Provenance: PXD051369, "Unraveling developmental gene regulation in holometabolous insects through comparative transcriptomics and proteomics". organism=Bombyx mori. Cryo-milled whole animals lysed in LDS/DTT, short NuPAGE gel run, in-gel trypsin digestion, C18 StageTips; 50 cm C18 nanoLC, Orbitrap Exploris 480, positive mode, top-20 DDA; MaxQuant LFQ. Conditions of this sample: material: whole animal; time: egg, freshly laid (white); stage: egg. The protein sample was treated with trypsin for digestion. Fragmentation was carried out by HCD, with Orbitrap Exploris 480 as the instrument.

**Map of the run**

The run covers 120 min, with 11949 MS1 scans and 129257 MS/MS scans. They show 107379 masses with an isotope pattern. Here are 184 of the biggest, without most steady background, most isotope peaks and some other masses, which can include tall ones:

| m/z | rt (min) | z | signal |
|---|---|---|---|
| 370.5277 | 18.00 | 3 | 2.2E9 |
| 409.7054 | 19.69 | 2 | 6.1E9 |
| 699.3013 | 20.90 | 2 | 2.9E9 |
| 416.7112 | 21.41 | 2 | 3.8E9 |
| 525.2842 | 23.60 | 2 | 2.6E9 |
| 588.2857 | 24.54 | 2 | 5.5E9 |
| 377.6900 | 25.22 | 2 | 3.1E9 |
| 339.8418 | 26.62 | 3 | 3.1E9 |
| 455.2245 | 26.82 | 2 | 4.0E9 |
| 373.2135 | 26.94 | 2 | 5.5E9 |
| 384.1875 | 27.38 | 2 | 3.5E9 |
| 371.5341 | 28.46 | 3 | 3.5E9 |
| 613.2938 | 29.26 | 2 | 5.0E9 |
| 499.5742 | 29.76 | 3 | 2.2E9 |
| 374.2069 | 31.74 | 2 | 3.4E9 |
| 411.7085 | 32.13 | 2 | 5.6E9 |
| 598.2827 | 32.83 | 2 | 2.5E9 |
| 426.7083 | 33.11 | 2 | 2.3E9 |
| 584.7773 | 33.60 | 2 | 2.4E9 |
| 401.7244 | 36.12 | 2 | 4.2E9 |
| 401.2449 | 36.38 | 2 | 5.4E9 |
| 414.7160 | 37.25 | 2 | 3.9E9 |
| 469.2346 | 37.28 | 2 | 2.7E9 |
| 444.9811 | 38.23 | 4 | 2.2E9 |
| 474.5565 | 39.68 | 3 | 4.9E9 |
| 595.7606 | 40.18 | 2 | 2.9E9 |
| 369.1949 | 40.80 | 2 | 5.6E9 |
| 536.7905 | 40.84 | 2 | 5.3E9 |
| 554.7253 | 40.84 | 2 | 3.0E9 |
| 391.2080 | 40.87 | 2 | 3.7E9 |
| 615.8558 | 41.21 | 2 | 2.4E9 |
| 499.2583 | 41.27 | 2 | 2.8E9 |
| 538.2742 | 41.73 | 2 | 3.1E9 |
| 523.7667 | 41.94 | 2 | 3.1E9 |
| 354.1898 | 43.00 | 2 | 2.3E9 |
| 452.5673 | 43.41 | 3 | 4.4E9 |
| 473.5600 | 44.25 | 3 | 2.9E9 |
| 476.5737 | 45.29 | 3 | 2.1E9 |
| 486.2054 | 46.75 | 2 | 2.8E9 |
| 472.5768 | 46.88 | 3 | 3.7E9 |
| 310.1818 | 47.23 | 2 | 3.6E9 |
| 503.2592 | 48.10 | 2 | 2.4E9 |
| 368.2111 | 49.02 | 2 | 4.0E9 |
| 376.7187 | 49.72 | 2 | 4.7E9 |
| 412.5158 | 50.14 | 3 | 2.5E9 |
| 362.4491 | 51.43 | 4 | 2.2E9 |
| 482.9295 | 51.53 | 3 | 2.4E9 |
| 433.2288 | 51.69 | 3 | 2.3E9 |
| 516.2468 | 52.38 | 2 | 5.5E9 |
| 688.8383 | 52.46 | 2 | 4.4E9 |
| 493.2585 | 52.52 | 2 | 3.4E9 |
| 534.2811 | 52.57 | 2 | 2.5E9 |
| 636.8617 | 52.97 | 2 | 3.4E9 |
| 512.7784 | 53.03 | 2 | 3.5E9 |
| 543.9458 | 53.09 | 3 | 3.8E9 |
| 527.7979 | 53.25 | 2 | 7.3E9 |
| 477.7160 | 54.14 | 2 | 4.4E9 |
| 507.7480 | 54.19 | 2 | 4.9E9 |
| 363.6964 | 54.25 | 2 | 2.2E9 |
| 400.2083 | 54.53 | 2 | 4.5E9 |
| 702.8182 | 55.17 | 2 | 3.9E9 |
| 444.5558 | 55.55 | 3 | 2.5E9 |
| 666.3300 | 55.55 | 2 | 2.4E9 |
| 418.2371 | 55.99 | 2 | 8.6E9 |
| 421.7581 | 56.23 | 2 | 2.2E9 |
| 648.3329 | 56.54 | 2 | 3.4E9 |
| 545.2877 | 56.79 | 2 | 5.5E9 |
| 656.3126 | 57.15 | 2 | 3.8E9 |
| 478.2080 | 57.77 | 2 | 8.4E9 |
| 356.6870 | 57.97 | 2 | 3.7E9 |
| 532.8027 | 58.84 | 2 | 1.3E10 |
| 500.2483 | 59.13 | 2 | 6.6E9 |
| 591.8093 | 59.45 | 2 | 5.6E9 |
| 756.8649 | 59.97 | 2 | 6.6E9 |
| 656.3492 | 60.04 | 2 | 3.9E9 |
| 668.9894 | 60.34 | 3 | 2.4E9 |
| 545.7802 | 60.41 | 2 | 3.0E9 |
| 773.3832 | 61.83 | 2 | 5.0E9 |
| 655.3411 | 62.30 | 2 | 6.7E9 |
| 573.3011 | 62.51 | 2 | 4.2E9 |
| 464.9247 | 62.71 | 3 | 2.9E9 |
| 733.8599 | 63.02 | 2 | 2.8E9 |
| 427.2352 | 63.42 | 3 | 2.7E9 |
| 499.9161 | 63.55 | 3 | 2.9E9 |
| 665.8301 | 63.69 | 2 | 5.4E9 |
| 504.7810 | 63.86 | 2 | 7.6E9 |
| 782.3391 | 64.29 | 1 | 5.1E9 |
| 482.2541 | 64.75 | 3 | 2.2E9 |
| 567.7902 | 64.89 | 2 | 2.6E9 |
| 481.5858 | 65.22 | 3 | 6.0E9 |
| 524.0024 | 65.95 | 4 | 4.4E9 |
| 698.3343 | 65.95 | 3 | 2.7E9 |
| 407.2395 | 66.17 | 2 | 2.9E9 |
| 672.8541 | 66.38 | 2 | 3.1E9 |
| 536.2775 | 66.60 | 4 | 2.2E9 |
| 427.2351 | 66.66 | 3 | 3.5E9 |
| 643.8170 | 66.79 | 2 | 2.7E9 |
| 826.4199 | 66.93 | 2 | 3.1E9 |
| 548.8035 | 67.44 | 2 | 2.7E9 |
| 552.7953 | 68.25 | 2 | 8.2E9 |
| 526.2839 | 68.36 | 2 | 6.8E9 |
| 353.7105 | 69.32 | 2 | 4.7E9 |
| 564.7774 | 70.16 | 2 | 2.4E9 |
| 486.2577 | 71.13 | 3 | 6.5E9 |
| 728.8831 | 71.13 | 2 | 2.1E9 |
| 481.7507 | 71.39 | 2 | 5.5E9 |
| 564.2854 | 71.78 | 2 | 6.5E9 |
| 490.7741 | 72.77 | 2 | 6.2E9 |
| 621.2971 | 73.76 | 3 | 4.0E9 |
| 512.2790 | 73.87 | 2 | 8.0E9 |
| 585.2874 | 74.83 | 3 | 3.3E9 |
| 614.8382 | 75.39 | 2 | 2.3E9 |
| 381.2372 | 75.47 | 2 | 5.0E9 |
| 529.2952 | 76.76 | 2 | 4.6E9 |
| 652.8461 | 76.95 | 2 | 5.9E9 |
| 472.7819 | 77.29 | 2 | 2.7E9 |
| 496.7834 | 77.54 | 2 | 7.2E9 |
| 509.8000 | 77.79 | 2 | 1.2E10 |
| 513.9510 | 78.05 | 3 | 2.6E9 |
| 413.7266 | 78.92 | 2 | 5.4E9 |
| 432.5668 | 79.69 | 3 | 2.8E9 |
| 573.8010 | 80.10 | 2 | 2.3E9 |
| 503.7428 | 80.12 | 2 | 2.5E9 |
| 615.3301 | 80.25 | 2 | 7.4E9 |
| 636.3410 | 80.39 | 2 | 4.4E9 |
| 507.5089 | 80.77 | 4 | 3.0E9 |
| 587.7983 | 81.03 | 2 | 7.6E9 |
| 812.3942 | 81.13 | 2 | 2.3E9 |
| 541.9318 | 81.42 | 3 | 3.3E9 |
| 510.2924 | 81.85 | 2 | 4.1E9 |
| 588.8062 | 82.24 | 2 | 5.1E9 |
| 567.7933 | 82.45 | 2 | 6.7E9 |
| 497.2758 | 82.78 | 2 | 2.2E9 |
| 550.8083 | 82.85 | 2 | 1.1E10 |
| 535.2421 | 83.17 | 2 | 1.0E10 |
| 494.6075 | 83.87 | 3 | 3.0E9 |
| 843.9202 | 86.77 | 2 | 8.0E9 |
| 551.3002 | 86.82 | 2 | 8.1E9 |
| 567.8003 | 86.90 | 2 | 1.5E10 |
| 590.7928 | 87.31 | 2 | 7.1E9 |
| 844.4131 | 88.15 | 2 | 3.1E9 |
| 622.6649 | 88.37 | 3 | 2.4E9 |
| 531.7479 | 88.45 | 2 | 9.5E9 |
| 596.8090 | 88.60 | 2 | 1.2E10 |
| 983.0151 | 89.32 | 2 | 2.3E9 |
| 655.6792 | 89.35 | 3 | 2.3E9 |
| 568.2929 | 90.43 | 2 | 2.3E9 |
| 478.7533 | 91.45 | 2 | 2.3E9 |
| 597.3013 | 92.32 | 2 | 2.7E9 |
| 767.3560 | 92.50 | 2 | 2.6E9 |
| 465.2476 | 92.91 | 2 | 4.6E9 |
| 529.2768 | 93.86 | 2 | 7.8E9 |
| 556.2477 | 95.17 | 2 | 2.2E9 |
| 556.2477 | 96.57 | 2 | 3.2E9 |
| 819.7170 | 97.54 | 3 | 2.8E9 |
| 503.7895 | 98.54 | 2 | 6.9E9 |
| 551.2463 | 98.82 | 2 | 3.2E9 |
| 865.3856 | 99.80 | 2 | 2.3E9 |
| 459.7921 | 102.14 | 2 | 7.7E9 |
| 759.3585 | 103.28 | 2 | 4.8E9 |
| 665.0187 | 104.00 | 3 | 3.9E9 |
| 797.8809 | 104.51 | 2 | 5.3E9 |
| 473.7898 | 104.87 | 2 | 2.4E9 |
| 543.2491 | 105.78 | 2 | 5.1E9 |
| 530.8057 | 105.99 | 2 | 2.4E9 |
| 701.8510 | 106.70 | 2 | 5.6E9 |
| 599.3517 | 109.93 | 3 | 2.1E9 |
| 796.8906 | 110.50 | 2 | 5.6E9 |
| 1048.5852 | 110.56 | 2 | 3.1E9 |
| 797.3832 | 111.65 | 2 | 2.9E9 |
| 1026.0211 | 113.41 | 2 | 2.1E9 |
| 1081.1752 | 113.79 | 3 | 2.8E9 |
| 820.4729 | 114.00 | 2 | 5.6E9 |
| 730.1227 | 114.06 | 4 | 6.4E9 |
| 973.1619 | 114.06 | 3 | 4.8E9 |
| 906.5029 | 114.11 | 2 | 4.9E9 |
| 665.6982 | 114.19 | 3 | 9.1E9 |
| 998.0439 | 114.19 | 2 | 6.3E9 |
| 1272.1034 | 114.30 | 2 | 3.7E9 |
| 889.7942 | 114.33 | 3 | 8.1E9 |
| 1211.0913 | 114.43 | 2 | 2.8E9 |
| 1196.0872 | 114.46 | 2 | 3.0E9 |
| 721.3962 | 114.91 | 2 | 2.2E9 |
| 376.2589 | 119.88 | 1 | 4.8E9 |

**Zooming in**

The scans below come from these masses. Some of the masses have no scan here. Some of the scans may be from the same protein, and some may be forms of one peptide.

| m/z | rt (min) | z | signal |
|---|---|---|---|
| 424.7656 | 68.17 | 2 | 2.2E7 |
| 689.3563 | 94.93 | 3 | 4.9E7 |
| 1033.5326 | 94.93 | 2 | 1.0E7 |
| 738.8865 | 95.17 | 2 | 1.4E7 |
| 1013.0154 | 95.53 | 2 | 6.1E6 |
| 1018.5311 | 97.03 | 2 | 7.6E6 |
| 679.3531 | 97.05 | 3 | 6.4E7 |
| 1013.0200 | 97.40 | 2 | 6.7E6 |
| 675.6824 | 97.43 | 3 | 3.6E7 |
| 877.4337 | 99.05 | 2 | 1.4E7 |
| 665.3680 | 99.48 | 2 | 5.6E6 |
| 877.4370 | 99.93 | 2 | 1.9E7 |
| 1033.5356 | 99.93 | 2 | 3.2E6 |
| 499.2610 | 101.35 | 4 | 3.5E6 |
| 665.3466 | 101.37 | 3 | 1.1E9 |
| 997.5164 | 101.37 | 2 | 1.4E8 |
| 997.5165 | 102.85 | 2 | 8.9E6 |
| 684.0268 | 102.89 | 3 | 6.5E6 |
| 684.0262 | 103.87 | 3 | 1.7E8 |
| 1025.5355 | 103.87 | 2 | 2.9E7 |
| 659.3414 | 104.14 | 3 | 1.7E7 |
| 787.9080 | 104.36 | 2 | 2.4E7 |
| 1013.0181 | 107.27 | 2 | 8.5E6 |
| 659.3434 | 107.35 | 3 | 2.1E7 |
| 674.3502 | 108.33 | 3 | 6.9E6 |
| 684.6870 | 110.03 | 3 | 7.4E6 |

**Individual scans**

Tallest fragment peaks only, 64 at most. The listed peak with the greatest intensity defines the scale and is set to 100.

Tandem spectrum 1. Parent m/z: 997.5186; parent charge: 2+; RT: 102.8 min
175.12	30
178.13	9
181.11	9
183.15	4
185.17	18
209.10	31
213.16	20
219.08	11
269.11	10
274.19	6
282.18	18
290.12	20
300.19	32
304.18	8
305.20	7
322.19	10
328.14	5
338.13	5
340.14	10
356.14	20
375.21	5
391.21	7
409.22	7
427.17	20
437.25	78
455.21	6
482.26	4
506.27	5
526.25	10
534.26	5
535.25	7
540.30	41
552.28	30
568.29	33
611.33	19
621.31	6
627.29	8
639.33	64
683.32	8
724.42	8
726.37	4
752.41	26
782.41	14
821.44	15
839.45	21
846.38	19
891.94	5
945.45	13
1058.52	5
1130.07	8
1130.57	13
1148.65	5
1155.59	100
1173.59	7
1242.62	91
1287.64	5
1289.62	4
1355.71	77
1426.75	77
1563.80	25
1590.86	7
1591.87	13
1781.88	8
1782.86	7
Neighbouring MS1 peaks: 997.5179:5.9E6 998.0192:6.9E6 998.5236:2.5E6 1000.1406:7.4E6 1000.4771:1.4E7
Identified fragments: 175.12 (y1 +R); 274.19 (y2 +V); 437.25 (y3 +Y); 552.28 (y4 +N[+0.9840]); 683.32 (y5 +M); 846.38 (y6 +Y); 945.45 (y7 +V); 1155.59 (y9 +PI); 1242.62 (y10 +S); 1355.71 (y11 +L); 1426.75 (y12 +A); 1563.80 (y13 +H); 782.41 (y13++); 1781.88 (y15 +SM); 213.16 (b2 +IV); 300.19 (b3 +S); 568.29 (b5 +MH); 639.33 (b6 +A); 752.41 (b7 +L); 839.45 (b8 +S); 1148.65 (b11 +PIV); 535.25 (y4-NH3); 282.18 (b3-H2O); 621.31 (b6-H2O); 821.44 (b8-H2O); 185.17 (a2); 540.30 (a5); 611.33 (a6); 724.42 (a7); 181.11 (internal HA-CO); 209.10 (internal HA); 219.08 (internal SM); 269.11 (internal MH); 322.19 (internal HAL); 338.13 (internal SMH-H2O); 340.14 (internal MHA); 356.14 (internal SMH); 409.22 (internal HALS)
First choice: IVSMHALSPIVYMN[+0.9840]YVR
Chance of being right: 99%
Source protein: Egg-specific protein (693022, Q17219)

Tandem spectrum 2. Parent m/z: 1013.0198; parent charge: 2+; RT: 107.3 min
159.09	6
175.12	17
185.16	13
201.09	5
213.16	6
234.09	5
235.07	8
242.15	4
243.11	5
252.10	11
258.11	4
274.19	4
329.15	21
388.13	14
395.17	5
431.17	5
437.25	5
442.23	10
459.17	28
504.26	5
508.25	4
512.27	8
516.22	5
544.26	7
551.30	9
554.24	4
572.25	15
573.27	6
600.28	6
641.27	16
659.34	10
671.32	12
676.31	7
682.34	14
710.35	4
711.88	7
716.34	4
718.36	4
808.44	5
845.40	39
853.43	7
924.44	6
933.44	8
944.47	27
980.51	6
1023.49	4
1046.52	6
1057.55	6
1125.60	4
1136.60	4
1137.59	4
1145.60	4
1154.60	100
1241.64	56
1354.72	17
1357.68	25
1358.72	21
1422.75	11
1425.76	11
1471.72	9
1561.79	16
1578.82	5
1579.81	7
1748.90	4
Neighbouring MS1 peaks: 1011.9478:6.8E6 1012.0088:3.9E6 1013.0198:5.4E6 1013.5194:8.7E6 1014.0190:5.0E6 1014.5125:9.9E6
Relative to scan 1, this peptide measures about 31.00 Da heavier. Recurring here: scan 1's b2, y1, y2 and y3.
Identified fragments: 175.12 (y1 +R); 274.19 (y2 +V); 437.25 (y3 +Y); 551.30 (y4 +N); 682.34 (y5 +M); 845.40 (y6 +Y); 944.47 (y7 +V); 1057.55 (y8 +I); 1154.60 (y9 +P); 1241.64 (y10 +S); 1354.72 (y11 +L); 1425.76 (y12 +A); 1578.82 (y13 +H[+15.9949]); 213.16 (b2 +IV); 600.28 (b5 +SM[+15.9949]H[+15.9949]); 671.32 (b6 +A); 1137.59 (y9-NH3); 1561.79 (y13-NH3); 853.43 (b8-H2O); 185.16 (a2); 235.07 (internal SM[+15.9949]); 388.13 (internal SM[+15.9949]H[+15.9949]); 459.17 (internal SM[+15.9949]H[+15.9949]A); 718.36 (internal PIVYMN)
First choice: IVSM[+15.9949]H[+15.9949]ALSPIVYMNYVR
Chance of being right: 90%
Source protein: Egg-specific protein (693022, Q17219)

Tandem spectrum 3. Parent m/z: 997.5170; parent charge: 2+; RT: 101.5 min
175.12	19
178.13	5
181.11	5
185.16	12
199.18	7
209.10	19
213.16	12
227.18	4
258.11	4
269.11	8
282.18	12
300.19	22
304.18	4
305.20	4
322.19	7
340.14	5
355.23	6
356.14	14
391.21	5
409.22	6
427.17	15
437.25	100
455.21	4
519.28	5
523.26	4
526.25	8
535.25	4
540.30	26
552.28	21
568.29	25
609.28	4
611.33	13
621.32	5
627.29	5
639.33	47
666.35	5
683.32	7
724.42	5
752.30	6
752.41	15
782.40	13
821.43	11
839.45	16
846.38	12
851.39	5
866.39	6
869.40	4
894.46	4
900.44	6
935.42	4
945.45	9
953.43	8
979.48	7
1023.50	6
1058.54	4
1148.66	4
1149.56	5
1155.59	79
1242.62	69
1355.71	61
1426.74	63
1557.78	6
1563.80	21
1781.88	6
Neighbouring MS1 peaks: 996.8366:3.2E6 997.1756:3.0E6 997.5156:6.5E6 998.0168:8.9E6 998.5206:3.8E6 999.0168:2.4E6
The same precursor as scan 1. The peaks in common include that scan's y7, y9, y10, y11, y12, y13, y13++ and y15.
Identified fragments: 175.12 (y1 +R); 437.25 (y3 +YV); 552.28 (y4 +N[+0.9840]); 683.32 (y5 +M); 846.38 (y6 +Y); 945.45 (y7 +V); 1058.54 (y8 +I); 1155.59 (y9 +P); 1242.62 (y10 +S); 1355.71 (y11 +L); 1426.74 (y12 +A); 1563.80 (y13 +H); 782.40 (y13++); 1781.88 (y15 +SM); 213.16 (b2 +IV); 300.19 (b3 +S); 568.29 (b5 +MH); 639.33 (b6 +A); 752.41 (b7 +L); 839.45 (b8 +S); 1148.66 (b11 +PIV); 1557.78 (b14 +YMN[+0.9840]); 535.25 (y4-NH3); 282.18 (b3-H2O); 621.32 (b6-H2O); 821.43 (b8-H2O); 185.16 (a2); 540.30 (a5); 611.33 (a6); 724.42 (a7); 181.11 (internal HA-CO); 209.10 (internal HA); 269.11 (internal MH); 322.19 (internal HAL); 340.14 (internal MHA); 356.14 (internal SMH); 409.22 (internal HALS); 427.17 (internal SMHA); 455.21 (internal VSMH)
First choice: IVSMHALSPIVYMN[+0.9840]YVR
Chance of being right: 99%
Source protein: Egg-specific protein (693022, Q17219)

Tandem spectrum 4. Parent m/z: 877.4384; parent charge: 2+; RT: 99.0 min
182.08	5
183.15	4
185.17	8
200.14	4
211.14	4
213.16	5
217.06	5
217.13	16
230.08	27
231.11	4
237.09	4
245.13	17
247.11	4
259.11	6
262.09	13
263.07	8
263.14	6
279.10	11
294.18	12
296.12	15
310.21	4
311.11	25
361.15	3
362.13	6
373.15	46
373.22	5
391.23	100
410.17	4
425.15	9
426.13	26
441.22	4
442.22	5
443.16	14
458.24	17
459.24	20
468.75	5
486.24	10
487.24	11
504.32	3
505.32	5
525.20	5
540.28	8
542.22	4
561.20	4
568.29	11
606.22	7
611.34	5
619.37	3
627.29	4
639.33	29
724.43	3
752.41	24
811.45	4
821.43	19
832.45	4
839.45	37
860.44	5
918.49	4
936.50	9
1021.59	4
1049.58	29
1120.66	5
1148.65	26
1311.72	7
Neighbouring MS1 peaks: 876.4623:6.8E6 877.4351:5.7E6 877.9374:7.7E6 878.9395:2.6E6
Compared with scan 3, the neutral mass is about 240.16 Da lighter. Shared peaks include that scan's b2, b5, b6, b7, b8 and b11. Moved by the same mass: scan 3's y5 to 443.16 (y3 here), y6 to 606.22 (y4 here).
Identified fragments: 182.08 (y1 +Y); 296.12 (y2 +N); 443.16 (y3 +M[+15.9949]); 606.22 (y4 +Y); 213.16 (b2 +IV); 568.29 (b5 +SMH); 639.33 (b6 +A); 752.41 (b7 +L); 839.45 (b8 +S); 936.50 (b9 +P); 468.75 (b9++); 1049.58 (b10 +I); 1148.65 (b11 +V); 1311.72 (b12 +Y); 279.10 (y2-NH3); 425.15 (y3-H2O); 426.13 (y3-NH3); 821.43 (b8-H2O); 918.49 (b9-H2O); 185.17 (a2); 611.34 (a6); 811.45 (a8); 1021.59 (a10); 1120.66 (a11); 310.21 (internal PIV); 410.17 (internal VYM[+15.9949])
First choice: IVSMHALSPIVYM[+15.9949]NY
Chance of being right: 99%
Source protein: Egg-specific protein (693022, Q17219)

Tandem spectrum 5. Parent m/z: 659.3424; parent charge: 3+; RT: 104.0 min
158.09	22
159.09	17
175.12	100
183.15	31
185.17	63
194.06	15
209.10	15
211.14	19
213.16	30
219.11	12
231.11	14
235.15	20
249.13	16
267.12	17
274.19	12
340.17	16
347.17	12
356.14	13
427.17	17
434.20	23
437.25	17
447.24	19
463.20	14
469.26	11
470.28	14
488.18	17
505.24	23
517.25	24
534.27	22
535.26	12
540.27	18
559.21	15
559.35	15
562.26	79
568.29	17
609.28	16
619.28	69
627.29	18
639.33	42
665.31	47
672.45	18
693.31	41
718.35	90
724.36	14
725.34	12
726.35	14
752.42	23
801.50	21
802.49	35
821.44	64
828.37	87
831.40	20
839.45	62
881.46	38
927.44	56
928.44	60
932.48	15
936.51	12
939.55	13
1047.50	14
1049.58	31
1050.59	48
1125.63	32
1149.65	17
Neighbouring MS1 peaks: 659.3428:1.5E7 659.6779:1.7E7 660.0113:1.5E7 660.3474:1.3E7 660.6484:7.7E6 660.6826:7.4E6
Compared with scan 3, the neutral mass is about 18.01 Da lighter. Shared peaks include that scan's b2, b5, b6, b7, b8, y1 and y3. Shifted by that mass: that scan's y4 to 534.27, y5 to 665.31, y6 to 828.37, y7 to 927.44.
Identified fragments: 175.12 (y1 +R); 274.19 (y2 +V); 437.25 (y3 +Y); 534.27 (y4 +N[-17.0265]); 665.31 (y5 +M); 828.37 (y6 +Y); 927.44 (y7 +V); 213.16 (b2 +IV); 568.29 (b5 +SMH); 639.33 (b6 +A); 752.42 (b7 +L); 839.45 (b8 +S); 936.51 (b9 +P); 1049.58 (b10 +I); 158.09 (y1-NH3); 821.44 (b8-H2O); 185.17 (a2); 356.14 (internal SMH); 427.17 (internal SMHA); 928.44 (y7 isotope)
First choice: IVSMHALSPIVYMN[-17.0265]YVR
Chance of being right: 75%
Source protein: Egg-specific protein (693022, Q17219), if the peptide is right

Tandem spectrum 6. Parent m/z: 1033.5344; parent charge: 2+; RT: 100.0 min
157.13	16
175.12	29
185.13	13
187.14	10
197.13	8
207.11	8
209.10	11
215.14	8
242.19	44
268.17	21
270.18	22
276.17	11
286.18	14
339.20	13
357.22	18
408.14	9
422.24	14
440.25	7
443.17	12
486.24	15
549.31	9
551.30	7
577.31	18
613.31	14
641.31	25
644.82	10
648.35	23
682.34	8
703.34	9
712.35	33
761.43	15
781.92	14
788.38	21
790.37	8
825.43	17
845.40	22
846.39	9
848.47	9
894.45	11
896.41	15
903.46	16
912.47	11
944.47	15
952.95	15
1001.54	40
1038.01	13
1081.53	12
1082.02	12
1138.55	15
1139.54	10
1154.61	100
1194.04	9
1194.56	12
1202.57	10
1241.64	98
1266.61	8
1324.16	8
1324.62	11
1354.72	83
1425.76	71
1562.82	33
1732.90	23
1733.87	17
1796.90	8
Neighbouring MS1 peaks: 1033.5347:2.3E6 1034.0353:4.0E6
Compared with scan 2, the neutral mass is about 41.03 Da heavier. Recurring here: scan 2's y4, y5, y6, y7, y9, y10, y11 and y12. Moved by the same mass: scan 2's b5 to 641.31, b6 to 712.35.
Identified fragments: 175.12 (y1 +R); 551.30 (y4 +NYV); 682.34 (y5 +M); 845.40 (y6 +Y); 944.47 (y7 +V); 1154.61 (y9 +PI); 1241.64 (y10 +S); 1354.72 (y11 +L); 1425.76 (y12 +A); 1562.82 (y13 +H); 781.92 (y13++); 1796.90 (y15 +SM[+15.9949]); 270.18 (b2 +[+57.0215]-IV); 357.22 (b3 +S); 641.31 (b5 +M[+15.9949]H); 712.35 (b6 +A); 825.43 (b7 +L); 912.47 (b8 +S); 1732.90 (y15-CH4SO); 339.20 (b3-H2O); 440.25 (b4-CH4SO); 486.24 (b4-H2O); 577.31 (b5-CH4SO); 648.35 (b6-CH4SO); 761.43 (b7-CH4SO); 848.47 (b8-CH4SO); 894.45 (b8-H2O); 242.19 (a2); 613.31 (a5); 1001.54 (prec-CH4SO++); 157.13 (internal AL-CO); 185.13 (internal AL); 209.10 (internal HA)
First choice: [+57.0215]-IVSM[+15.9949]HALSPIVYMNYVR
Chance of being right: 70%
Source protein: Egg-specific protein (693022, Q17219), if the peptide is right

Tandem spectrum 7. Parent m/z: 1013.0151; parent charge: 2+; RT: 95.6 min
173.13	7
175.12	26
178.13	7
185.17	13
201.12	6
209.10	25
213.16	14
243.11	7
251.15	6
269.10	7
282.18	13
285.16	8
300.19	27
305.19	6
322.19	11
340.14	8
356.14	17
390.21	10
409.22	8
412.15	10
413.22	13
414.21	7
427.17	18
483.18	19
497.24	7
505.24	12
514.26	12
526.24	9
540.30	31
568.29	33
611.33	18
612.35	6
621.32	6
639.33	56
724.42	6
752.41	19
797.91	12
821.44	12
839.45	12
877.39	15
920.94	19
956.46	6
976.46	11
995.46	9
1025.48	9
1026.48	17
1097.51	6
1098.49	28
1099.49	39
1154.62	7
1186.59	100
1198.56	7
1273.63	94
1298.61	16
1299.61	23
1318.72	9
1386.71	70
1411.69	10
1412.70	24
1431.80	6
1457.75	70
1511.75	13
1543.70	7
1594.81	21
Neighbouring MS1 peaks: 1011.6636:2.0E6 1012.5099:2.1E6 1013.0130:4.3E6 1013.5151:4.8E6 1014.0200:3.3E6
Compared with scan 1, this peptide measures about 30.99 Da heavier. The peaks in common include scan 1's b2, b3, b5, b6, b7, b8 and y1. Moved by the same mass: scan 1's y6 to 877.39, y7 to 976.46, y9 to 1186.59, y10 to 1273.63, y11 to 1386.71.
Identified fragments: 175.12 (y1 +R); 877.39 (y6); 976.46 (y7 +V); 1186.59 (y9 +PI); 1273.63 (y10 +S); 1386.71 (y11 +L); 1457.75 (y12 +A); 1594.81 (y13 +H); 797.91 (y13++); 213.16 (b2 +IV); 300.19 (b3 +S); 568.29 (b5 +MH); 639.33 (b6 +A); 752.41 (b7 +L); 839.45 (b8 +S); 282.18 (b3-H2O); 621.32 (b6-H2O); 821.44 (b8-H2O); 185.17 (a2); 540.30 (a5); 611.33 (a6); 724.42 (a7); 173.13 (internal LS-CO); 201.12 (internal LS); 209.10 (internal HA); 322.19 (internal HAL); 340.14 (internal MHA); 356.14 (internal SMH); 409.22 (internal HALS)
First choice: IVSMHALSPIVYM[+31.9898]NYVR
Chance of being right: 85%
Source protein: Egg-specific protein (693022, Q17219)

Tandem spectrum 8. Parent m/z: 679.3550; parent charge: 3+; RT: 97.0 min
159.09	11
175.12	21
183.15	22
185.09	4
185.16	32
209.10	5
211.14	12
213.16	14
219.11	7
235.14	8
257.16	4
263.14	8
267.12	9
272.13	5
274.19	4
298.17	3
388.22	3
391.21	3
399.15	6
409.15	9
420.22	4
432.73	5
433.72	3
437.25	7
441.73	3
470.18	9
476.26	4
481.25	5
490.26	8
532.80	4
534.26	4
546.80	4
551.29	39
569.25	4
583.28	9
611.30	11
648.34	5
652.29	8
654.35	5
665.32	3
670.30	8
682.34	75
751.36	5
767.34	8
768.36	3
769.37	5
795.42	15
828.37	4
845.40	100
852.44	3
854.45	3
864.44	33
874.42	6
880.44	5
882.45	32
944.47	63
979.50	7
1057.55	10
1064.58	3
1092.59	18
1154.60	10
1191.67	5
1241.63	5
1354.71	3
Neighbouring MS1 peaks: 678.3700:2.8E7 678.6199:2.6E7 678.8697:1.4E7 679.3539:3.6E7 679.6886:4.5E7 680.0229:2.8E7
Identified fragments: nothing assigned
First choice: no confident match

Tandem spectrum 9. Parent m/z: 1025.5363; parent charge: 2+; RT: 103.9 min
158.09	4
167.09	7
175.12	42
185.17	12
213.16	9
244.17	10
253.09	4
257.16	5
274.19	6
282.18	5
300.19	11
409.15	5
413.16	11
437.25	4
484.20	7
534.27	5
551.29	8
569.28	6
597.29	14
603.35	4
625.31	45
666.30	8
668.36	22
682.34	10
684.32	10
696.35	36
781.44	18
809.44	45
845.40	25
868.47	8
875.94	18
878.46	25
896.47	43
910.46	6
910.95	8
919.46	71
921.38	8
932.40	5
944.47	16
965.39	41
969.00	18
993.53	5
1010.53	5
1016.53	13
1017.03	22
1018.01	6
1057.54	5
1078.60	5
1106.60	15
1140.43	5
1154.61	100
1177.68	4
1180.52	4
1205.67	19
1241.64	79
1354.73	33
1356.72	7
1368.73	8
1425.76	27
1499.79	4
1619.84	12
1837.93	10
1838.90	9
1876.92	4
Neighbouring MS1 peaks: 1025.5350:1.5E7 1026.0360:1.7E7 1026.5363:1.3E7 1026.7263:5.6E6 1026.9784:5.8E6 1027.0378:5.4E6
Compared with scan 2, this peptide measures about 25.03 Da heavier. The peaks in common include scan 2's y4, y5, y6, y7, y9, y10, y11 and y12. Moved by the same mass: that scan's b5 to 625.31, b6 to 696.35.
Identified fragments: 175.12 (y1 +R); 274.19 (y2 +V); 437.25 (y3 +Y); 551.29 (y4 +N); 682.34 (y5 +M); 845.40 (y6 +Y); 944.47 (y7 +V); 1154.61 (y9 +PI); 1241.64 (y10 +S); 1354.73 (y11 +L); 1425.76 (y12 +A); 1619.84 (y13 +H[+57.0215]); 875.94 (y14++ +M); 1837.93 (y15 +S); 919.46 (y15++); 969.00 (y16++ +V); 213.16 (b2 +IV); 300.19 (b3 +S); 625.31 (b5 +MH[+57.0215]); 696.35 (b6 +A); 809.44 (b7 +L); 896.47 (b8 +S); 993.53 (b9 +P); 1106.60 (b10 +I); 1205.67 (b11 +V); 603.35 (b11++); 1368.73 (b12 +Y); 1499.79 (b13 +M); 158.09 (y1-NH3); 257.16 (y2-NH3); 534.27 (y4-NH3); 910.46 (y15-H2O++); 910.95 (y15-NH3++); 282.18 (b3-H2O); 878.46 (b8-H2O); 185.17 (a2); 668.36 (a6); 781.44 (a7); 868.47 (a8); 1177.68 (a11); 1016.53 (prec-H2O++); 1017.03 (prec-NH3++); 409.15 (internal YMN); 413.16 (internal SMH[+57.0215]); 484.20 (internal SMH[+57.0215]A)
First choice: IVSMH[+57.0215]ALSPIVYMNYVR
Chance of being right: 90%
Source protein: Egg-specific protein (693022, Q17219)

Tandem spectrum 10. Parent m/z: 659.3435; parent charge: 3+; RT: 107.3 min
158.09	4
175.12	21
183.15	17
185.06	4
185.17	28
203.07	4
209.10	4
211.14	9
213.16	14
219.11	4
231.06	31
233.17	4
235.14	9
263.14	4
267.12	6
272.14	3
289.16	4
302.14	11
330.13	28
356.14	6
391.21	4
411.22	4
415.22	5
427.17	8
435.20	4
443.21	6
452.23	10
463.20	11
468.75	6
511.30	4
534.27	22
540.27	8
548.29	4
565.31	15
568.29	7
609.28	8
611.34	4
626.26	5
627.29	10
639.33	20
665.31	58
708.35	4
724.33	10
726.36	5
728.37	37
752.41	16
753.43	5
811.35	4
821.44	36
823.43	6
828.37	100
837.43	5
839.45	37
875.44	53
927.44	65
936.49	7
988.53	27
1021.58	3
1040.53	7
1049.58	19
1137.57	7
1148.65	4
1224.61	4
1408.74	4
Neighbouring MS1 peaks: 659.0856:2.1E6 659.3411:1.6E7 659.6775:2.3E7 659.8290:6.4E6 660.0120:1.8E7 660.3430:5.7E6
Compared with scan 3, this peptide measures about 18.01 Da lighter. Recurring here: that scan's b2, b5, b6, b7, b8, b11 and y1. Moved by the same mass: that scan's y4 to 534.27, y5 to 665.31, y6 to 828.37, y7 to 927.44, y8 to 1040.53.
Identified fragments: 175.12 (y1 +R); 534.27 (y4 +N[-17.0265]YV); 665.31 (y5 +M); 828.37 (y6 +Y); 927.44 (y7 +V); 1040.53 (y8 +I); 1137.57 (y9 +P); 1224.61 (y10 +S); 1408.74 (y12 +AL); 213.16 (b2 +IV); 568.29 (b5 +SMH); 639.33 (b6 +A); 752.41 (b7 +L); 839.45 (b8 +S); 936.49 (b9 +P); 468.75 (b9++); 1049.58 (b10 +I); 1148.65 (b11 +V); 158.09 (y1-NH3); 811.35 (y6-NH3); 821.44 (b8-H2O); 411.22 (b8-H2O++); 185.17 (a2); 611.34 (a6); 1021.58 (a10); 183.15 (internal PI-CO); 209.10 (internal HA); 211.14 (internal PI); 235.14 (internal VY-CO); 263.14 (internal VY); 356.14 (internal SMH)
First choice: IVSMHALSPIVYMN[-17.0265]YVR
Chance of being right: 70%
Source protein: Egg-specific protein (693022, Q17219), if the peptide is right

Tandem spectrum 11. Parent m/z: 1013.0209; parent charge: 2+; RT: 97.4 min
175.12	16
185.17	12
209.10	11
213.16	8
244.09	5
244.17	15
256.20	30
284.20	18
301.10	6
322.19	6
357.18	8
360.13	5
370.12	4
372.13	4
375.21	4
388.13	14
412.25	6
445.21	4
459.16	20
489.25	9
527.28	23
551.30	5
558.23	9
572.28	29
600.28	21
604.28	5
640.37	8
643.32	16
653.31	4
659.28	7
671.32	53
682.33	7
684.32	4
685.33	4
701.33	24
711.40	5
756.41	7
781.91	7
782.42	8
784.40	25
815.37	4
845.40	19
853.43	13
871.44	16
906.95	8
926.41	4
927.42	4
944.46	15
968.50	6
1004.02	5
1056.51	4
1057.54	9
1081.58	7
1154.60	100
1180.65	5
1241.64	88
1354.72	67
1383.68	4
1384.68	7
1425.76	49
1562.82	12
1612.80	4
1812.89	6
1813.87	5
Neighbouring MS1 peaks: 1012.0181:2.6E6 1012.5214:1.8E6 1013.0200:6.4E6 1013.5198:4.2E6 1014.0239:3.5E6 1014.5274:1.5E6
Against scan 9, this peptide measures about 25.03 Da lighter. Shared peaks include scan 9's y4, y5, y6, y7, y9, y10, y11 and y12. Shifted by that mass: that scan's b5 to 600.28, b6 to 671.32, b7 to 784.40, b8 to 871.44, b9 to 968.50.
Identified fragments: 175.12 (y1 +R); 551.30 (y4 +NYV); 682.33 (y5 +M); 845.40 (y6 +Y); 944.46 (y7 +V); 1154.60 (y9 +PI); 1241.64 (y10 +S); 1354.72 (y11 +L); 1425.76 (y12 +A); 1562.82 (y13 +H); 781.91 (y13++); 1812.89 (y15 +SM[+31.9898]); 906.95 (y15++); 213.16 (b2 +IV); 600.28 (b5 +SM[+31.9898]H); 671.32 (b6 +A); 784.40 (b7 +L); 871.44 (b8 +S); 968.50 (b9 +P); 1081.58 (b10 +I); 1180.65 (b11 +V); 445.21 (b4-H2O); 653.31 (b6-H2O); 853.43 (b8-H2O); 185.17 (a2); 643.32 (a6); 756.41 (a7); 1004.02 (prec-H2O++); 209.10 (internal HA); 301.10 (internal M[+31.9898]H); 322.19 (internal HAL); 370.12 (internal SM[+31.9898]H-H2O); 372.13 (internal M[+31.9898]HA); 388.13 (internal SM[+31.9898]H); 459.16 (internal SM[+31.9898]HA); 782.42 (y13++ isotope)
First choice: IVSM[+31.9898]HALSPIVYMNYVR
Chance of being right: 90%
Source protein: Egg-specific protein (693022, Q17219)

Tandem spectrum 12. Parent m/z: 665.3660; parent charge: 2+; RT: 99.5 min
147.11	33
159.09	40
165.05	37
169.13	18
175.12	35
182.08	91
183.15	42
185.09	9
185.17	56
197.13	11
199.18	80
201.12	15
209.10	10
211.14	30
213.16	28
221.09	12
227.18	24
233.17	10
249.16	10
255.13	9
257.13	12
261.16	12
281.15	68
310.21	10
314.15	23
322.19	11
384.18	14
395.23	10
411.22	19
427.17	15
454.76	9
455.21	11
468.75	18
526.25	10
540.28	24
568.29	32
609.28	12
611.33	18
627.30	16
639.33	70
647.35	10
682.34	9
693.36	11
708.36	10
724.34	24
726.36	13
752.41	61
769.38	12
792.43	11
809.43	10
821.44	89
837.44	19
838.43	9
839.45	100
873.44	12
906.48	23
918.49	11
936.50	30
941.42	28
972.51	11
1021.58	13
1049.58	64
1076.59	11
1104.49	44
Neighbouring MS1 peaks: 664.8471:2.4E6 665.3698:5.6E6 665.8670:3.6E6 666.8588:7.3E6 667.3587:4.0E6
Against scan 4, this peptide measures about 424.14 Da lighter. The peaks in common include scan 4's b5, b6, b7, b8, b9, b9++, b10 and y1.
Identified fragments: 182.08 (y1 +Y); 281.15 (y2 +V); 213.16 (b2 +IV); 568.29 (b5 +SMH); 639.33 (b6 +A); 752.41 (b7 +L); 839.45 (b8 +S); 936.50 (b9 +P); 468.75 (b9++); 1049.58 (b10 +I); 821.44 (b8-H2O); 411.22 (b8-H2O++); 918.49 (b9-H2O); 185.17 (a2); 611.33 (a6); 1021.58 (a10); 183.15 (internal PI-CO); 185.09 (internal SP); 209.10 (internal HA); 211.14 (internal PI); 310.21 (internal PIV); 322.19 (internal HAL); 455.21 (internal VSMH)
First choice: IVSMHALSPIVY
Chance of being right: 99%
Source protein: Egg-specific protein (693022, Q17219)

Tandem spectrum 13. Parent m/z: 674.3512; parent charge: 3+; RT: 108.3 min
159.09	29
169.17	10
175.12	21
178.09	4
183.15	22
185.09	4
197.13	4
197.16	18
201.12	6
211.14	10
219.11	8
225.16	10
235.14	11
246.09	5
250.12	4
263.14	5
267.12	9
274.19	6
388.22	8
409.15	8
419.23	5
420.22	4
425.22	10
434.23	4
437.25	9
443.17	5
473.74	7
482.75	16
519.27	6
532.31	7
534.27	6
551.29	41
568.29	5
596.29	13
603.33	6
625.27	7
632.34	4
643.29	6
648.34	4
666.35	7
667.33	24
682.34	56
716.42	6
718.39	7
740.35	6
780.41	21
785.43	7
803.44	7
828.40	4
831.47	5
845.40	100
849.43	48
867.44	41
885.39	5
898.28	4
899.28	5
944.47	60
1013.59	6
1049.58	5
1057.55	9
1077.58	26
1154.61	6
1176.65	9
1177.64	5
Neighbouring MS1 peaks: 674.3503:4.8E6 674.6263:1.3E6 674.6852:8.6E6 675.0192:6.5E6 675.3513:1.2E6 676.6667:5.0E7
Against scan 9, this peptide measures about 29.03 Da lighter. The peaks in common include that scan's y1, y2, y3, y4, y5, y6, y7 and y9. Shifted by that mass: that scan's b5 to 596.29, b6 to 667.33, b7 to 780.41, b8 to 867.44, b10 to 1077.58.
Identified fragments: 175.12 (y1 +R); 274.19 (y2 +V); 437.25 (y3 +Y); 551.29 (y4 +N); 682.34 (y5 +M); 845.40 (y6 +Y); 944.47 (y7 +V); 1057.55 (y8 +I); 1154.61 (y9 +P); 596.29 (b5); 667.33 (b6 +A); 780.41 (b7 +L); 867.44 (b8 +S); 434.23 (b8++); 482.75 (b9++ +P); 1077.58 (b10 +I); 1176.65 (b11 +V); 420.22 (y3-NH3); 534.27 (y4-NH3); 849.43 (b8-H2O); 425.22 (b8-H2O++); 473.74 (b9-H2O++); 568.29 (a5); 1049.58 (a10); 183.15 (internal PI-CO); 185.09 (internal SP); 201.12 (internal LS); 211.14 (internal PI); 235.14 (internal VY-CO); 246.09 (internal MN); 263.14 (internal VY); 409.15 (internal YMN)
First choice: [+27.9949]-IVSMHALSPIVYMNYVR
Chance of being right: 75%
Other candidates: IVS[+27.9949]MHALSPIVYMNYVR - 10%
Same sequence; the site is what is uncertain.
Source protein: Egg-specific protein (693022, Q17219)

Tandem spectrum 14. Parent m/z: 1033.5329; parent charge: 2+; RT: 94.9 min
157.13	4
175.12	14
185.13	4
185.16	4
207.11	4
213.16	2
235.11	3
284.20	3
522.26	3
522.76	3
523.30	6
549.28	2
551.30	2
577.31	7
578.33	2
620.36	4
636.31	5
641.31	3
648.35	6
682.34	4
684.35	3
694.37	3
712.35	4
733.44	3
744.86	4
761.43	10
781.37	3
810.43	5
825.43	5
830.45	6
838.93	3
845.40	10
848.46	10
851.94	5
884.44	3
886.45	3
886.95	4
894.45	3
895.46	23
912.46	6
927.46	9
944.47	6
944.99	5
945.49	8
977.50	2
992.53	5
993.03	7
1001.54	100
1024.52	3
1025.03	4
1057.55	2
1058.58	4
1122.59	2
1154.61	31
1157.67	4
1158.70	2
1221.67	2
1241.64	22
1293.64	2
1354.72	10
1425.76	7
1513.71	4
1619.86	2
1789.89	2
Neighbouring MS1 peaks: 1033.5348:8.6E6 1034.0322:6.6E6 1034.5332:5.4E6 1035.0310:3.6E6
Relative to scan 2, the neutral mass is about 41.03 Da heavier. Recurring here: scan 2's y5, y6, y7, y8, y9, y10, y11 and y12. Shifted by that mass: that scan's b5 to 641.31, b6 to 712.35.
Identified fragments: 175.12 (y1 +R); 551.30 (y4 +NYV); 682.34 (y5 +M); 845.40 (y6 +Y); 944.47 (y7 +V); 1057.55 (y8 +I); 1154.61 (y9 +P); 1241.64 (y10 +S); 1354.72 (y11 +L); 1425.76 (y12 +A); 810.43 (y13++ +H[+57.0215]); 927.46 (y15++ +SM[+15.9949]); 213.16 (b2 +IV); 641.31 (b5 +SM[+15.9949]H[+57.0215]); 712.35 (b6 +A); 825.43 (b7 +L); 912.46 (b8 +S); 1122.59 (b10 +PI); 1221.67 (b11 +V); 895.46 (y15-CH4SO++); 577.31 (b5-CH4SO); 648.35 (b6-CH4SO); 761.43 (b7-CH4SO); 848.46 (b8-CH4SO); 894.45 (b8-H2O); 1157.67 (b11-CH4SO); 185.16 (a2); 684.35 (a6); 1001.54 (prec-CH4SO++); 1025.03 (prec-NH3++)
First choice: IVSM[+15.9949]H[+57.0215]ALSPIVYMNYVR
Chance of being right: 90%
Source protein: Egg-specific protein (693022, Q17219)

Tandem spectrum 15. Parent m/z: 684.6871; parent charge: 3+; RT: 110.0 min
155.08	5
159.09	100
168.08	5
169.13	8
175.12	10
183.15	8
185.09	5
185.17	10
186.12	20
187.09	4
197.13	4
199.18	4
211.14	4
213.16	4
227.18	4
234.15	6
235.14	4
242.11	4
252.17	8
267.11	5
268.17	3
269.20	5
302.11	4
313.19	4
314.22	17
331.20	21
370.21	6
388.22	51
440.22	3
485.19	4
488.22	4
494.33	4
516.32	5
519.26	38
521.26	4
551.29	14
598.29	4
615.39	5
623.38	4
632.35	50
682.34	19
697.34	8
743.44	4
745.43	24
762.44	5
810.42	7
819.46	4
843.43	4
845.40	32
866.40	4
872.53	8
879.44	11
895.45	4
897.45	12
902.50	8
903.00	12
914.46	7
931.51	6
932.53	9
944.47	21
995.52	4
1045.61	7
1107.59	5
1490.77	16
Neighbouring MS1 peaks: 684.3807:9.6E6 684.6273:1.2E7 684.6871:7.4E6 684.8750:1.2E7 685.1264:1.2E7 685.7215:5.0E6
Identified fragments: 175.12 (y1 +R); 551.29 (y4 +NYV); 682.34 (y5 +M); 845.40 (y6 +Y); 944.47 (y7 +V)
First choice: [+43.0058]-IVSM[+15.9949]HALSPIVYMNYVR
Chance of being right: 30%
Source protein: Egg-specific protein (693022, Q17219), if the peptide is right

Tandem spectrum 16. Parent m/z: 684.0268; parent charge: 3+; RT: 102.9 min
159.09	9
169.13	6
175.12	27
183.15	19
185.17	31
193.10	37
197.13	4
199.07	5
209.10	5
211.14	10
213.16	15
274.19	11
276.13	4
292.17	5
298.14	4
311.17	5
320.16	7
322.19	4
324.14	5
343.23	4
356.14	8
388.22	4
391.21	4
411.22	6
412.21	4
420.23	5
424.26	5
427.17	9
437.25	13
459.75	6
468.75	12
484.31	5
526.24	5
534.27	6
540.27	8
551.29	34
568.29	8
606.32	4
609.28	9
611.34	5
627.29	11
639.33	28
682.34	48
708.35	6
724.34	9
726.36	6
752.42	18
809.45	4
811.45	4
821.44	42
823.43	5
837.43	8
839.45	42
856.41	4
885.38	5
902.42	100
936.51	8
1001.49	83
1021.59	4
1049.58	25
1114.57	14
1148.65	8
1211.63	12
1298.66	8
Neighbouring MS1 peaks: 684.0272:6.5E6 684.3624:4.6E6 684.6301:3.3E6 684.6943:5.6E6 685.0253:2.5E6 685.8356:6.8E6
Identified fragments: nothing assigned
First choice: unknown

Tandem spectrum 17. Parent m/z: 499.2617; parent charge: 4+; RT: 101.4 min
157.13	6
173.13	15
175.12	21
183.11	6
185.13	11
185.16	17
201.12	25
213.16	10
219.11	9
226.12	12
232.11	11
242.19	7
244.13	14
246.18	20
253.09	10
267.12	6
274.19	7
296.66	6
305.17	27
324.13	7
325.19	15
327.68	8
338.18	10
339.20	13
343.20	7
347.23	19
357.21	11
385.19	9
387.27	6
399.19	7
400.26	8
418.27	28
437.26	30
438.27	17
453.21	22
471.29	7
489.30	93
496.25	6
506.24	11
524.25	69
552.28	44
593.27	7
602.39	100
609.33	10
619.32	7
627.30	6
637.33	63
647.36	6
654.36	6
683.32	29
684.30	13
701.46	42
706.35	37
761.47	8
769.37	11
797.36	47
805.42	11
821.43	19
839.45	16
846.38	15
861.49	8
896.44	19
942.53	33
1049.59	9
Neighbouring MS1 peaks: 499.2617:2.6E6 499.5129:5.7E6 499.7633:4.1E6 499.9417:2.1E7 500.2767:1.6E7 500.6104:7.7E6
Same neutral mass as scan 3, at another charge and at about the same time. Shared peaks include scan 3's b2, b8, y1, y3, y4, y5 and y6.
Identified fragments: 175.12 (y1 +R); 274.19 (y2 +V); 437.26 (y3 +Y); 552.28 (y4 +N[+0.9840]); 683.32 (y5 +M); 846.38 (y6 +Y); 213.16 (b2 +IV); 839.45 (b8); 1049.59 (b10 +PI); 821.43 (b8-H2O); 647.36 (b12-H2O++); 185.16 (a2)
First choice: IVSMHALSPIVYMN[+0.9840]YVR
Chance of being right: 99%
Source protein: Egg-specific protein (693022, Q17219)

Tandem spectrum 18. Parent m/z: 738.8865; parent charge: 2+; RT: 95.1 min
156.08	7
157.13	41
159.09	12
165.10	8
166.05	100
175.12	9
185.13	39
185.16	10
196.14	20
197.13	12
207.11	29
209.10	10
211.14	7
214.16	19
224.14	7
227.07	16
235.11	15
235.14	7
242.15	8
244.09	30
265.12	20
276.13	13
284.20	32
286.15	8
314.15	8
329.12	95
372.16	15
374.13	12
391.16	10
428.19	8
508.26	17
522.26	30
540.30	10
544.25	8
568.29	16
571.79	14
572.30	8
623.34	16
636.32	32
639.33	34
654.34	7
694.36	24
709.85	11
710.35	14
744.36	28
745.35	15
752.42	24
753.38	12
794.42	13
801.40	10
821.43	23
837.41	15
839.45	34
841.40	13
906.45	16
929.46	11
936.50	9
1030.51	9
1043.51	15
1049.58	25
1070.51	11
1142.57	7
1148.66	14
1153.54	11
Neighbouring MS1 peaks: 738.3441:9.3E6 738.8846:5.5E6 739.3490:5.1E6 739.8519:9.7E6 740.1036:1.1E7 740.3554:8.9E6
Compared with scan 4, the neutral mass is about 277.10 Da lighter. Shared peaks include scan 4's b5, b6, b7, b8, b9, b10 and b11. Shifted by that mass: scan 4's y3 to 166.05 (y1 here), y4 to 329.12 (y2 here).
Identified fragments: 166.05 (y1 +M[+15.9949]); 329.12 (y2 +Y); 428.19 (y3 +V); 568.29 (b5); 639.33 (b6 +A); 752.42 (b7 +L); 839.45 (b8 +S); 936.50 (b9 +P); 1049.58 (b10 +I); 1148.66 (b11 +V); 265.12 (y2-CH4SO); 821.43 (b8-H2O); 185.16 (a2); 540.30 (a5)
First choice: IVSMHALSPIVYM[+15.9949]
Chance of being right: 99%
Source protein: Egg-specific protein (693022, Q17219)

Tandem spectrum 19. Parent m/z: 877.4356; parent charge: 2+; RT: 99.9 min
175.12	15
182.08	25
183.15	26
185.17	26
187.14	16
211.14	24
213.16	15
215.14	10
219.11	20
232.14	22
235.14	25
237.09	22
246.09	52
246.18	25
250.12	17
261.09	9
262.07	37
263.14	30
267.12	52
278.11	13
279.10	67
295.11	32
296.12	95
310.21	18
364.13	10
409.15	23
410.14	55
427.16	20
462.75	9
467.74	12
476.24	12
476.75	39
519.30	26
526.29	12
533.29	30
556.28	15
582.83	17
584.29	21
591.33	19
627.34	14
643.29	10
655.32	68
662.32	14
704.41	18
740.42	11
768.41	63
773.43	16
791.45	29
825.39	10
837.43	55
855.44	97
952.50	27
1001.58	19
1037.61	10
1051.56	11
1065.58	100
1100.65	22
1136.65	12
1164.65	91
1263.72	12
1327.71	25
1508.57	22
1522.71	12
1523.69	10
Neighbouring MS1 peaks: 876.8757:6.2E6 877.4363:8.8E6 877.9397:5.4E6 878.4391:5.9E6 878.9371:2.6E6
The same precursor as scan 4. A modification may sit on another residue here, which would move the fragments between the two sites. Recurring here: scan 4's b2, y1 and y2.
Identified fragments: 182.08 (y1 +Y); 296.12 (y2 +N); 427.16 (y3 +M); 213.16 (b2 +IV); 584.29 (b5 +SM[+15.9949]H); 655.32 (b6 +A); 768.41 (b7 +L); 855.44 (b8 +S); 952.50 (b9 +P); 476.75 (b9++); 1065.58 (b10 +I); 533.29 (b10++); 1164.65 (b11 +V); 582.83 (b11++); 1327.71 (b12 +Y); 278.11 (y2-H2O); 279.10 (y2-NH3); 409.15 (y3-H2O); 410.14 (y3-NH3); 591.33 (b6-CH4SO); 704.41 (b7-CH4SO); 791.45 (b8-CH4SO); 837.43 (b8-H2O); 467.74 (b9-H2O++); 1001.58 (b10-CH4SO); 1100.65 (b11-CH4SO); 185.17 (a2); 1136.65 (a11); 183.15 (internal PI-CO); 211.14 (internal PI); 235.14 (internal VY-CO); 246.09 (internal MN); 263.14 (internal VY); 267.12 (internal YM-CO); 295.11 (internal YM); 310.21 (internal PIV)
First choice: IVSM[+15.9949]HALSPIVYMNY
Chance of being right: 80%
Other candidates: IVSMH[+15.9949]ALSPIVYMNY - 20%
Same sequence; the site is what is uncertain.
Source protein: Egg-specific protein (693022, Q17219)

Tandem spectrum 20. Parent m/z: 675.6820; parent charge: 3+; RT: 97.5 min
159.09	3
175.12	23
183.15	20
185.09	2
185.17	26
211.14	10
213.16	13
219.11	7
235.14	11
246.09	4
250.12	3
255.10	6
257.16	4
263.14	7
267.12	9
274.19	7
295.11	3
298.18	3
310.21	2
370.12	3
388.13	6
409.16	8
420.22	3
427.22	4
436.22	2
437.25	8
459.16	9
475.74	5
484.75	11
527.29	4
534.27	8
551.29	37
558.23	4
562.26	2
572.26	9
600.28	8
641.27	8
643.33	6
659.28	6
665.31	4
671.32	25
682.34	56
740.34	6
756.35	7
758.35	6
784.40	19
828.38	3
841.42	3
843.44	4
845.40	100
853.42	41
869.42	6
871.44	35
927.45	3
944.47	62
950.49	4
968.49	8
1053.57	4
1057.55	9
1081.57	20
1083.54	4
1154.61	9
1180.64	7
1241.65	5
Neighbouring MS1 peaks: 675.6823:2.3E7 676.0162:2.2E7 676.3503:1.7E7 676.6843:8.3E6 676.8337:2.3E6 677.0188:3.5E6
The same neutral mass as scan 2, in a different charge state, but 10 min earlier. Recurring here: that scan's y2, y3, y4, y5, y6, y7, y8 and y9.
Identified fragments: 175.12 (y1 +R); 274.19 (y2 +V); 437.25 (y3 +Y); 551.29 (y4 +N); 682.34 (y5 +M); 845.40 (y6 +Y); 944.47 (y7 +V); 1057.55 (y8 +I); 1154.61 (y9 +P); 213.16 (b2 +IV); 600.28 (b5 +SM[+15.9949]H[+15.9949]); 671.32 (b6 +A); 784.40 (b7 +L); 871.44 (b8 +S); 436.22 (b8++); 968.49 (b9 +P); 484.75 (b9++); 1081.57 (b10 +I); 1180.64 (b11 +V); 257.16 (y2-NH3); 420.22 (y3-NH3); 534.27 (y4-NH3); 665.31 (y5-NH3); 828.38 (y6-NH3); 927.45 (y7-NH3); 853.42 (b8-H2O); 427.22 (b8-H2O++); 950.49 (b9-H2O); 475.74 (b9-H2O++); 185.17 (a2); 643.33 (a6); 843.44 (a8); 1053.57 (a10); 183.15 (internal PI-CO); 185.09 (internal SP); 211.14 (internal PI); 235.14 (internal VY-CO); 246.09 (internal MN); 263.14 (internal VY); 267.12 (internal YM-CO); 295.11 (internal YM); 298.18 (internal LSP); 310.21 (internal PIV); 388.13 (internal SM[+15.9949]H[+15.9949]); 409.16 (internal YMN); 459.16 (internal SM[+15.9949]H[+15.9949]A)
First choice: IVSM[+15.9949]H[+15.9949]ALSPIVYMNYVR
Chance of being right: 70%
Source protein: Egg-specific protein (693022, Q17219), if the peptide is right

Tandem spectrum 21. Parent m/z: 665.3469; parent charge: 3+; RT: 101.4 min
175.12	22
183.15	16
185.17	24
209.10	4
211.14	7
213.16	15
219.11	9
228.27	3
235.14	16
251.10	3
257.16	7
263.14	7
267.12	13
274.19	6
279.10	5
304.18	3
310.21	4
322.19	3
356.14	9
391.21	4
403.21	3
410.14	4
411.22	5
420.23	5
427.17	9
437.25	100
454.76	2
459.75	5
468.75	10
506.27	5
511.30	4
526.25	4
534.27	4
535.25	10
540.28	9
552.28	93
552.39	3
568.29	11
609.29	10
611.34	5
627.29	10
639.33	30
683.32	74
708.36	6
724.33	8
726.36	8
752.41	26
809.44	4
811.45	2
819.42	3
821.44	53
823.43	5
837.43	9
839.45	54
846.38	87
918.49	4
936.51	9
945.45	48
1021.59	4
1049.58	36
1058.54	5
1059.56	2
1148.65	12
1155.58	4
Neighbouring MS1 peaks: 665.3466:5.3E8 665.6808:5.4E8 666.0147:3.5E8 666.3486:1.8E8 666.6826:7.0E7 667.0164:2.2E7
The same neutral mass as scan 3, in a different charge state and at about the same time. Shared peaks include scan 3's y1, y3, y4, y5, y6, y7, y8 and y9.
Identified fragments: 175.12 (y1 +R); 274.19 (y2 +V); 437.25 (y3 +Y); 552.28 (y4 +N[+0.9840]); 683.32 (y5 +M); 846.38 (y6 +Y); 945.45 (y7 +V); 1058.54 (y8 +I); 1155.58 (y9 +P); 213.16 (b2 +IV); 568.29 (b5 +SMH); 639.33 (b6 +A); 752.41 (b7 +L); 839.45 (b8 +S); 420.23 (b8++); 936.51 (b9 +P); 468.75 (b9++); 1049.58 (b10 +I); 1148.65 (b11 +V); 257.16 (y2-NH3); 534.27 (y4-H2O); 535.25 (y4-NH3); 821.44 (b8-H2O); 411.22 (b8-H2O++); 918.49 (b9-H2O); 459.75 (b9-H2O++); 185.17 (a2); 611.34 (a6); 811.45 (a8); 1021.59 (a10); 183.15 (internal PI-CO); 209.10 (internal HA); 211.14 (internal PI); 235.14 (internal VY-CO); 251.10 (internal N[+0.9840]Y-CO); 263.14 (internal VY); 279.10 (internal N[+0.9840]Y); 310.21 (internal PIV); 322.19 (internal HAL); 356.14 (internal SMH); 410.14 (internal YMN[+0.9840]); 427.17 (internal SMHA)
First choice: IVSMHALSPIVYMN[+0.9840]YVR
Chance of being right: 99%
Source protein: Egg-specific protein (693022, Q17219)

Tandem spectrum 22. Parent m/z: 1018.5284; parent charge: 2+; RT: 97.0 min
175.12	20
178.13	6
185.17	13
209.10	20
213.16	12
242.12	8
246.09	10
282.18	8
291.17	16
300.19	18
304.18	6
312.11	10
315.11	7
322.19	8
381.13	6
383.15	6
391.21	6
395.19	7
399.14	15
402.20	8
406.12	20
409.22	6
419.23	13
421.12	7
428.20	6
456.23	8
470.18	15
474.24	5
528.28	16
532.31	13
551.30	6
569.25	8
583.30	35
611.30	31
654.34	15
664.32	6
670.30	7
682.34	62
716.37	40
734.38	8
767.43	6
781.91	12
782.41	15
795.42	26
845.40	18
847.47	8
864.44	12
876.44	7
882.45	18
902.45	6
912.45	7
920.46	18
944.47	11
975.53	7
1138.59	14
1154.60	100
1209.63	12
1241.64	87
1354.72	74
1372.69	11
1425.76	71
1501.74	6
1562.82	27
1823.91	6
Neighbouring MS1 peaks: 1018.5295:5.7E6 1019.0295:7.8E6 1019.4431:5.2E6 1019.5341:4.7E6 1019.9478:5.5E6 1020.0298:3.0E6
Identified fragments: nothing assigned
First choice: unknown

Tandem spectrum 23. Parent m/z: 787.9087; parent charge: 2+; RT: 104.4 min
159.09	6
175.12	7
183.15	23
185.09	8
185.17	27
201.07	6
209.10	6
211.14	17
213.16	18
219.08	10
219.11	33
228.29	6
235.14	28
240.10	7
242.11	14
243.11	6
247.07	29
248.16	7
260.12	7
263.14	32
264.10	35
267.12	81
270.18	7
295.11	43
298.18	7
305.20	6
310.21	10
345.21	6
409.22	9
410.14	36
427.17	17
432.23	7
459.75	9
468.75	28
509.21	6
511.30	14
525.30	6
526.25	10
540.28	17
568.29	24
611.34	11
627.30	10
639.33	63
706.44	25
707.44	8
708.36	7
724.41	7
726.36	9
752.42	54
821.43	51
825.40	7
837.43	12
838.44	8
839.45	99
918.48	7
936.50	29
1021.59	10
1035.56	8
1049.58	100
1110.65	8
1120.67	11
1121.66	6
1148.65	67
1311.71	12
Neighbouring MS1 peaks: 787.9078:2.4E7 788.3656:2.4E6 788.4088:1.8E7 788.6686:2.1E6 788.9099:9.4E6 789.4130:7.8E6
Against scan 12, this peptide measures about 245.09 Da heavier. The peaks in common include scan 12's b2, b5, b6, b7, b8, b9, b9++ and b10. Moved by the same mass: that scan's y1 to 427.17 (y3 here).
Identified fragments: 264.10 (y2 +MN); 427.17 (y3 +Y); 213.16 (b2 +IV); 568.29 (b5 +SMH); 639.33 (b6 +A); 752.42 (b7 +L); 839.45 (b8 +S); 936.50 (b9 +P); 468.75 (b9++); 1049.58 (b10 +I); 525.30 (b10++); 1148.65 (b11 +V); 1311.71 (b12 +Y); 247.07 (y2-NH3); 410.14 (y3-NH3); 509.21 (y4-NH3); 821.43 (b8-H2O); 918.48 (b9-H2O); 459.75 (b9-H2O++); 185.17 (a2); 611.34 (a6); 1021.59 (a10); 1120.67 (a11); 183.15 (internal PI-CO); 185.09 (internal SP); 201.07 (internal SM-H2O); 209.10 (internal HA); 211.14 (internal PI); 219.08 (internal SM); 235.14 (internal VY-CO); 263.14 (internal VY); 267.12 (internal YM-CO); 295.11 (internal YM); 298.18 (internal LSP); 310.21 (internal PIV); 409.22 (internal HALS)
First choice: IVSMHALSPIVYMN
Chance of being right: 99%
Source protein: Egg-specific protein (693022, Q17219)

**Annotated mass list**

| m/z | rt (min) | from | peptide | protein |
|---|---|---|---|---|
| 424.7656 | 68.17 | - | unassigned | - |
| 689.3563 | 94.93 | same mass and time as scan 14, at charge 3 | IVSM[+15.9949]H[+57.0215]ALSPIVYMNYVR | Egg-specific protein (Q17219) |
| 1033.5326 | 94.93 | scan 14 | IVSM[+15.9949]H[+57.0215]ALSPIVYMNYVR | Egg-specific protein (Q17219) |
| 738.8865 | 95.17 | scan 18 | IVSMHALSPIVYM[+15.9949] | Egg-specific protein (Q17219) |
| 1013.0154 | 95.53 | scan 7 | IVSMHALSPIVYM[+31.9898]NYVR | Egg-specific protein (Q17219) |
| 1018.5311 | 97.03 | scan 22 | unassigned | - |
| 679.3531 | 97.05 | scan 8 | unassigned | - |
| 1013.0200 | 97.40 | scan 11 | IVSM[+31.9898]HALSPIVYMNYVR | Egg-specific protein (Q17219) |
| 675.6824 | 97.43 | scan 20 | IVSM[+15.9949]H[+15.9949]ALSPIVYMNYVR (uncertain) | Egg-specific protein (Q17219), if the peptide is right |
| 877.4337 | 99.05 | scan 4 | IVSMHALSPIVYM[+15.9949]NY | Egg-specific protein (Q17219) |
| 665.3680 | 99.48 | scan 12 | IVSMHALSPIVY | Egg-specific protein (Q17219) |
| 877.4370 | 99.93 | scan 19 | IVSM[+15.9949]HALSPIVYMNY (site uncertain) | Egg-specific protein (Q17219) |
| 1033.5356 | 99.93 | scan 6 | [+57.0215]-IVSM[+15.9949]HALSPIVYMNYVR (uncertain) | Egg-specific protein (Q17219), if the peptide is right |
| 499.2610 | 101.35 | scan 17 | IVSMHALSPIVYMN[+0.9840]YVR | Egg-specific protein (Q17219) |
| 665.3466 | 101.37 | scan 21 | IVSMHALSPIVYMN[+0.9840]YVR | Egg-specific protein (Q17219) |
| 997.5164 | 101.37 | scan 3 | IVSMHALSPIVYMN[+0.9840]YVR | Egg-specific protein (Q17219) |
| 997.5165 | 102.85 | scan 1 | IVSMHALSPIVYMN[+0.9840]YVR | Egg-specific protein (Q17219) |
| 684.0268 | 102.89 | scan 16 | unassigned | - |
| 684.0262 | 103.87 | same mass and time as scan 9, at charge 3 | IVSMH[+57.0215]ALSPIVYMNYVR | Egg-specific protein (Q17219) |
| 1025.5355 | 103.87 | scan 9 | IVSMH[+57.0215]ALSPIVYMNYVR | Egg-specific protein (Q17219) |
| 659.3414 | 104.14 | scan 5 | IVSMHALSPIVYMN[-17.0265]YVR (uncertain) | Egg-specific protein (Q17219), if the peptide is right |
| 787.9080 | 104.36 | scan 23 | IVSMHALSPIVYMN | Egg-specific protein (Q17219) |
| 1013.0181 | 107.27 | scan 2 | IVSM[+15.9949]H[+15.9949]ALSPIVYMNYVR | Egg-specific protein (Q17219) |
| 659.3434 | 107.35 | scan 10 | IVSMHALSPIVYMN[-17.0265]YVR (uncertain) | Egg-specific protein (Q17219), if the peptide is right |
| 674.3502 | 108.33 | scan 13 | [+27.9949]-IVSMHALSPIVYMNYVR (site uncertain) | Egg-specific protein (Q17219) |
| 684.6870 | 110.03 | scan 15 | [+43.0058]-IVSM[+15.9949]HALSPIVYMNYVR (only a guess) | Egg-specific protein (Q17219), if the peptide is right |

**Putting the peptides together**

- Scans 1, 2, 3, 4, 7, 9, 11, 12, 13, 14, 17, 18, 19, 21 and 23: 5 peptides of Egg-specific protein (693022, Q17219). These scans cover residues 348-364 of its 559 residues. Scans 5, 6, 10, 15 and 20 may belong here too.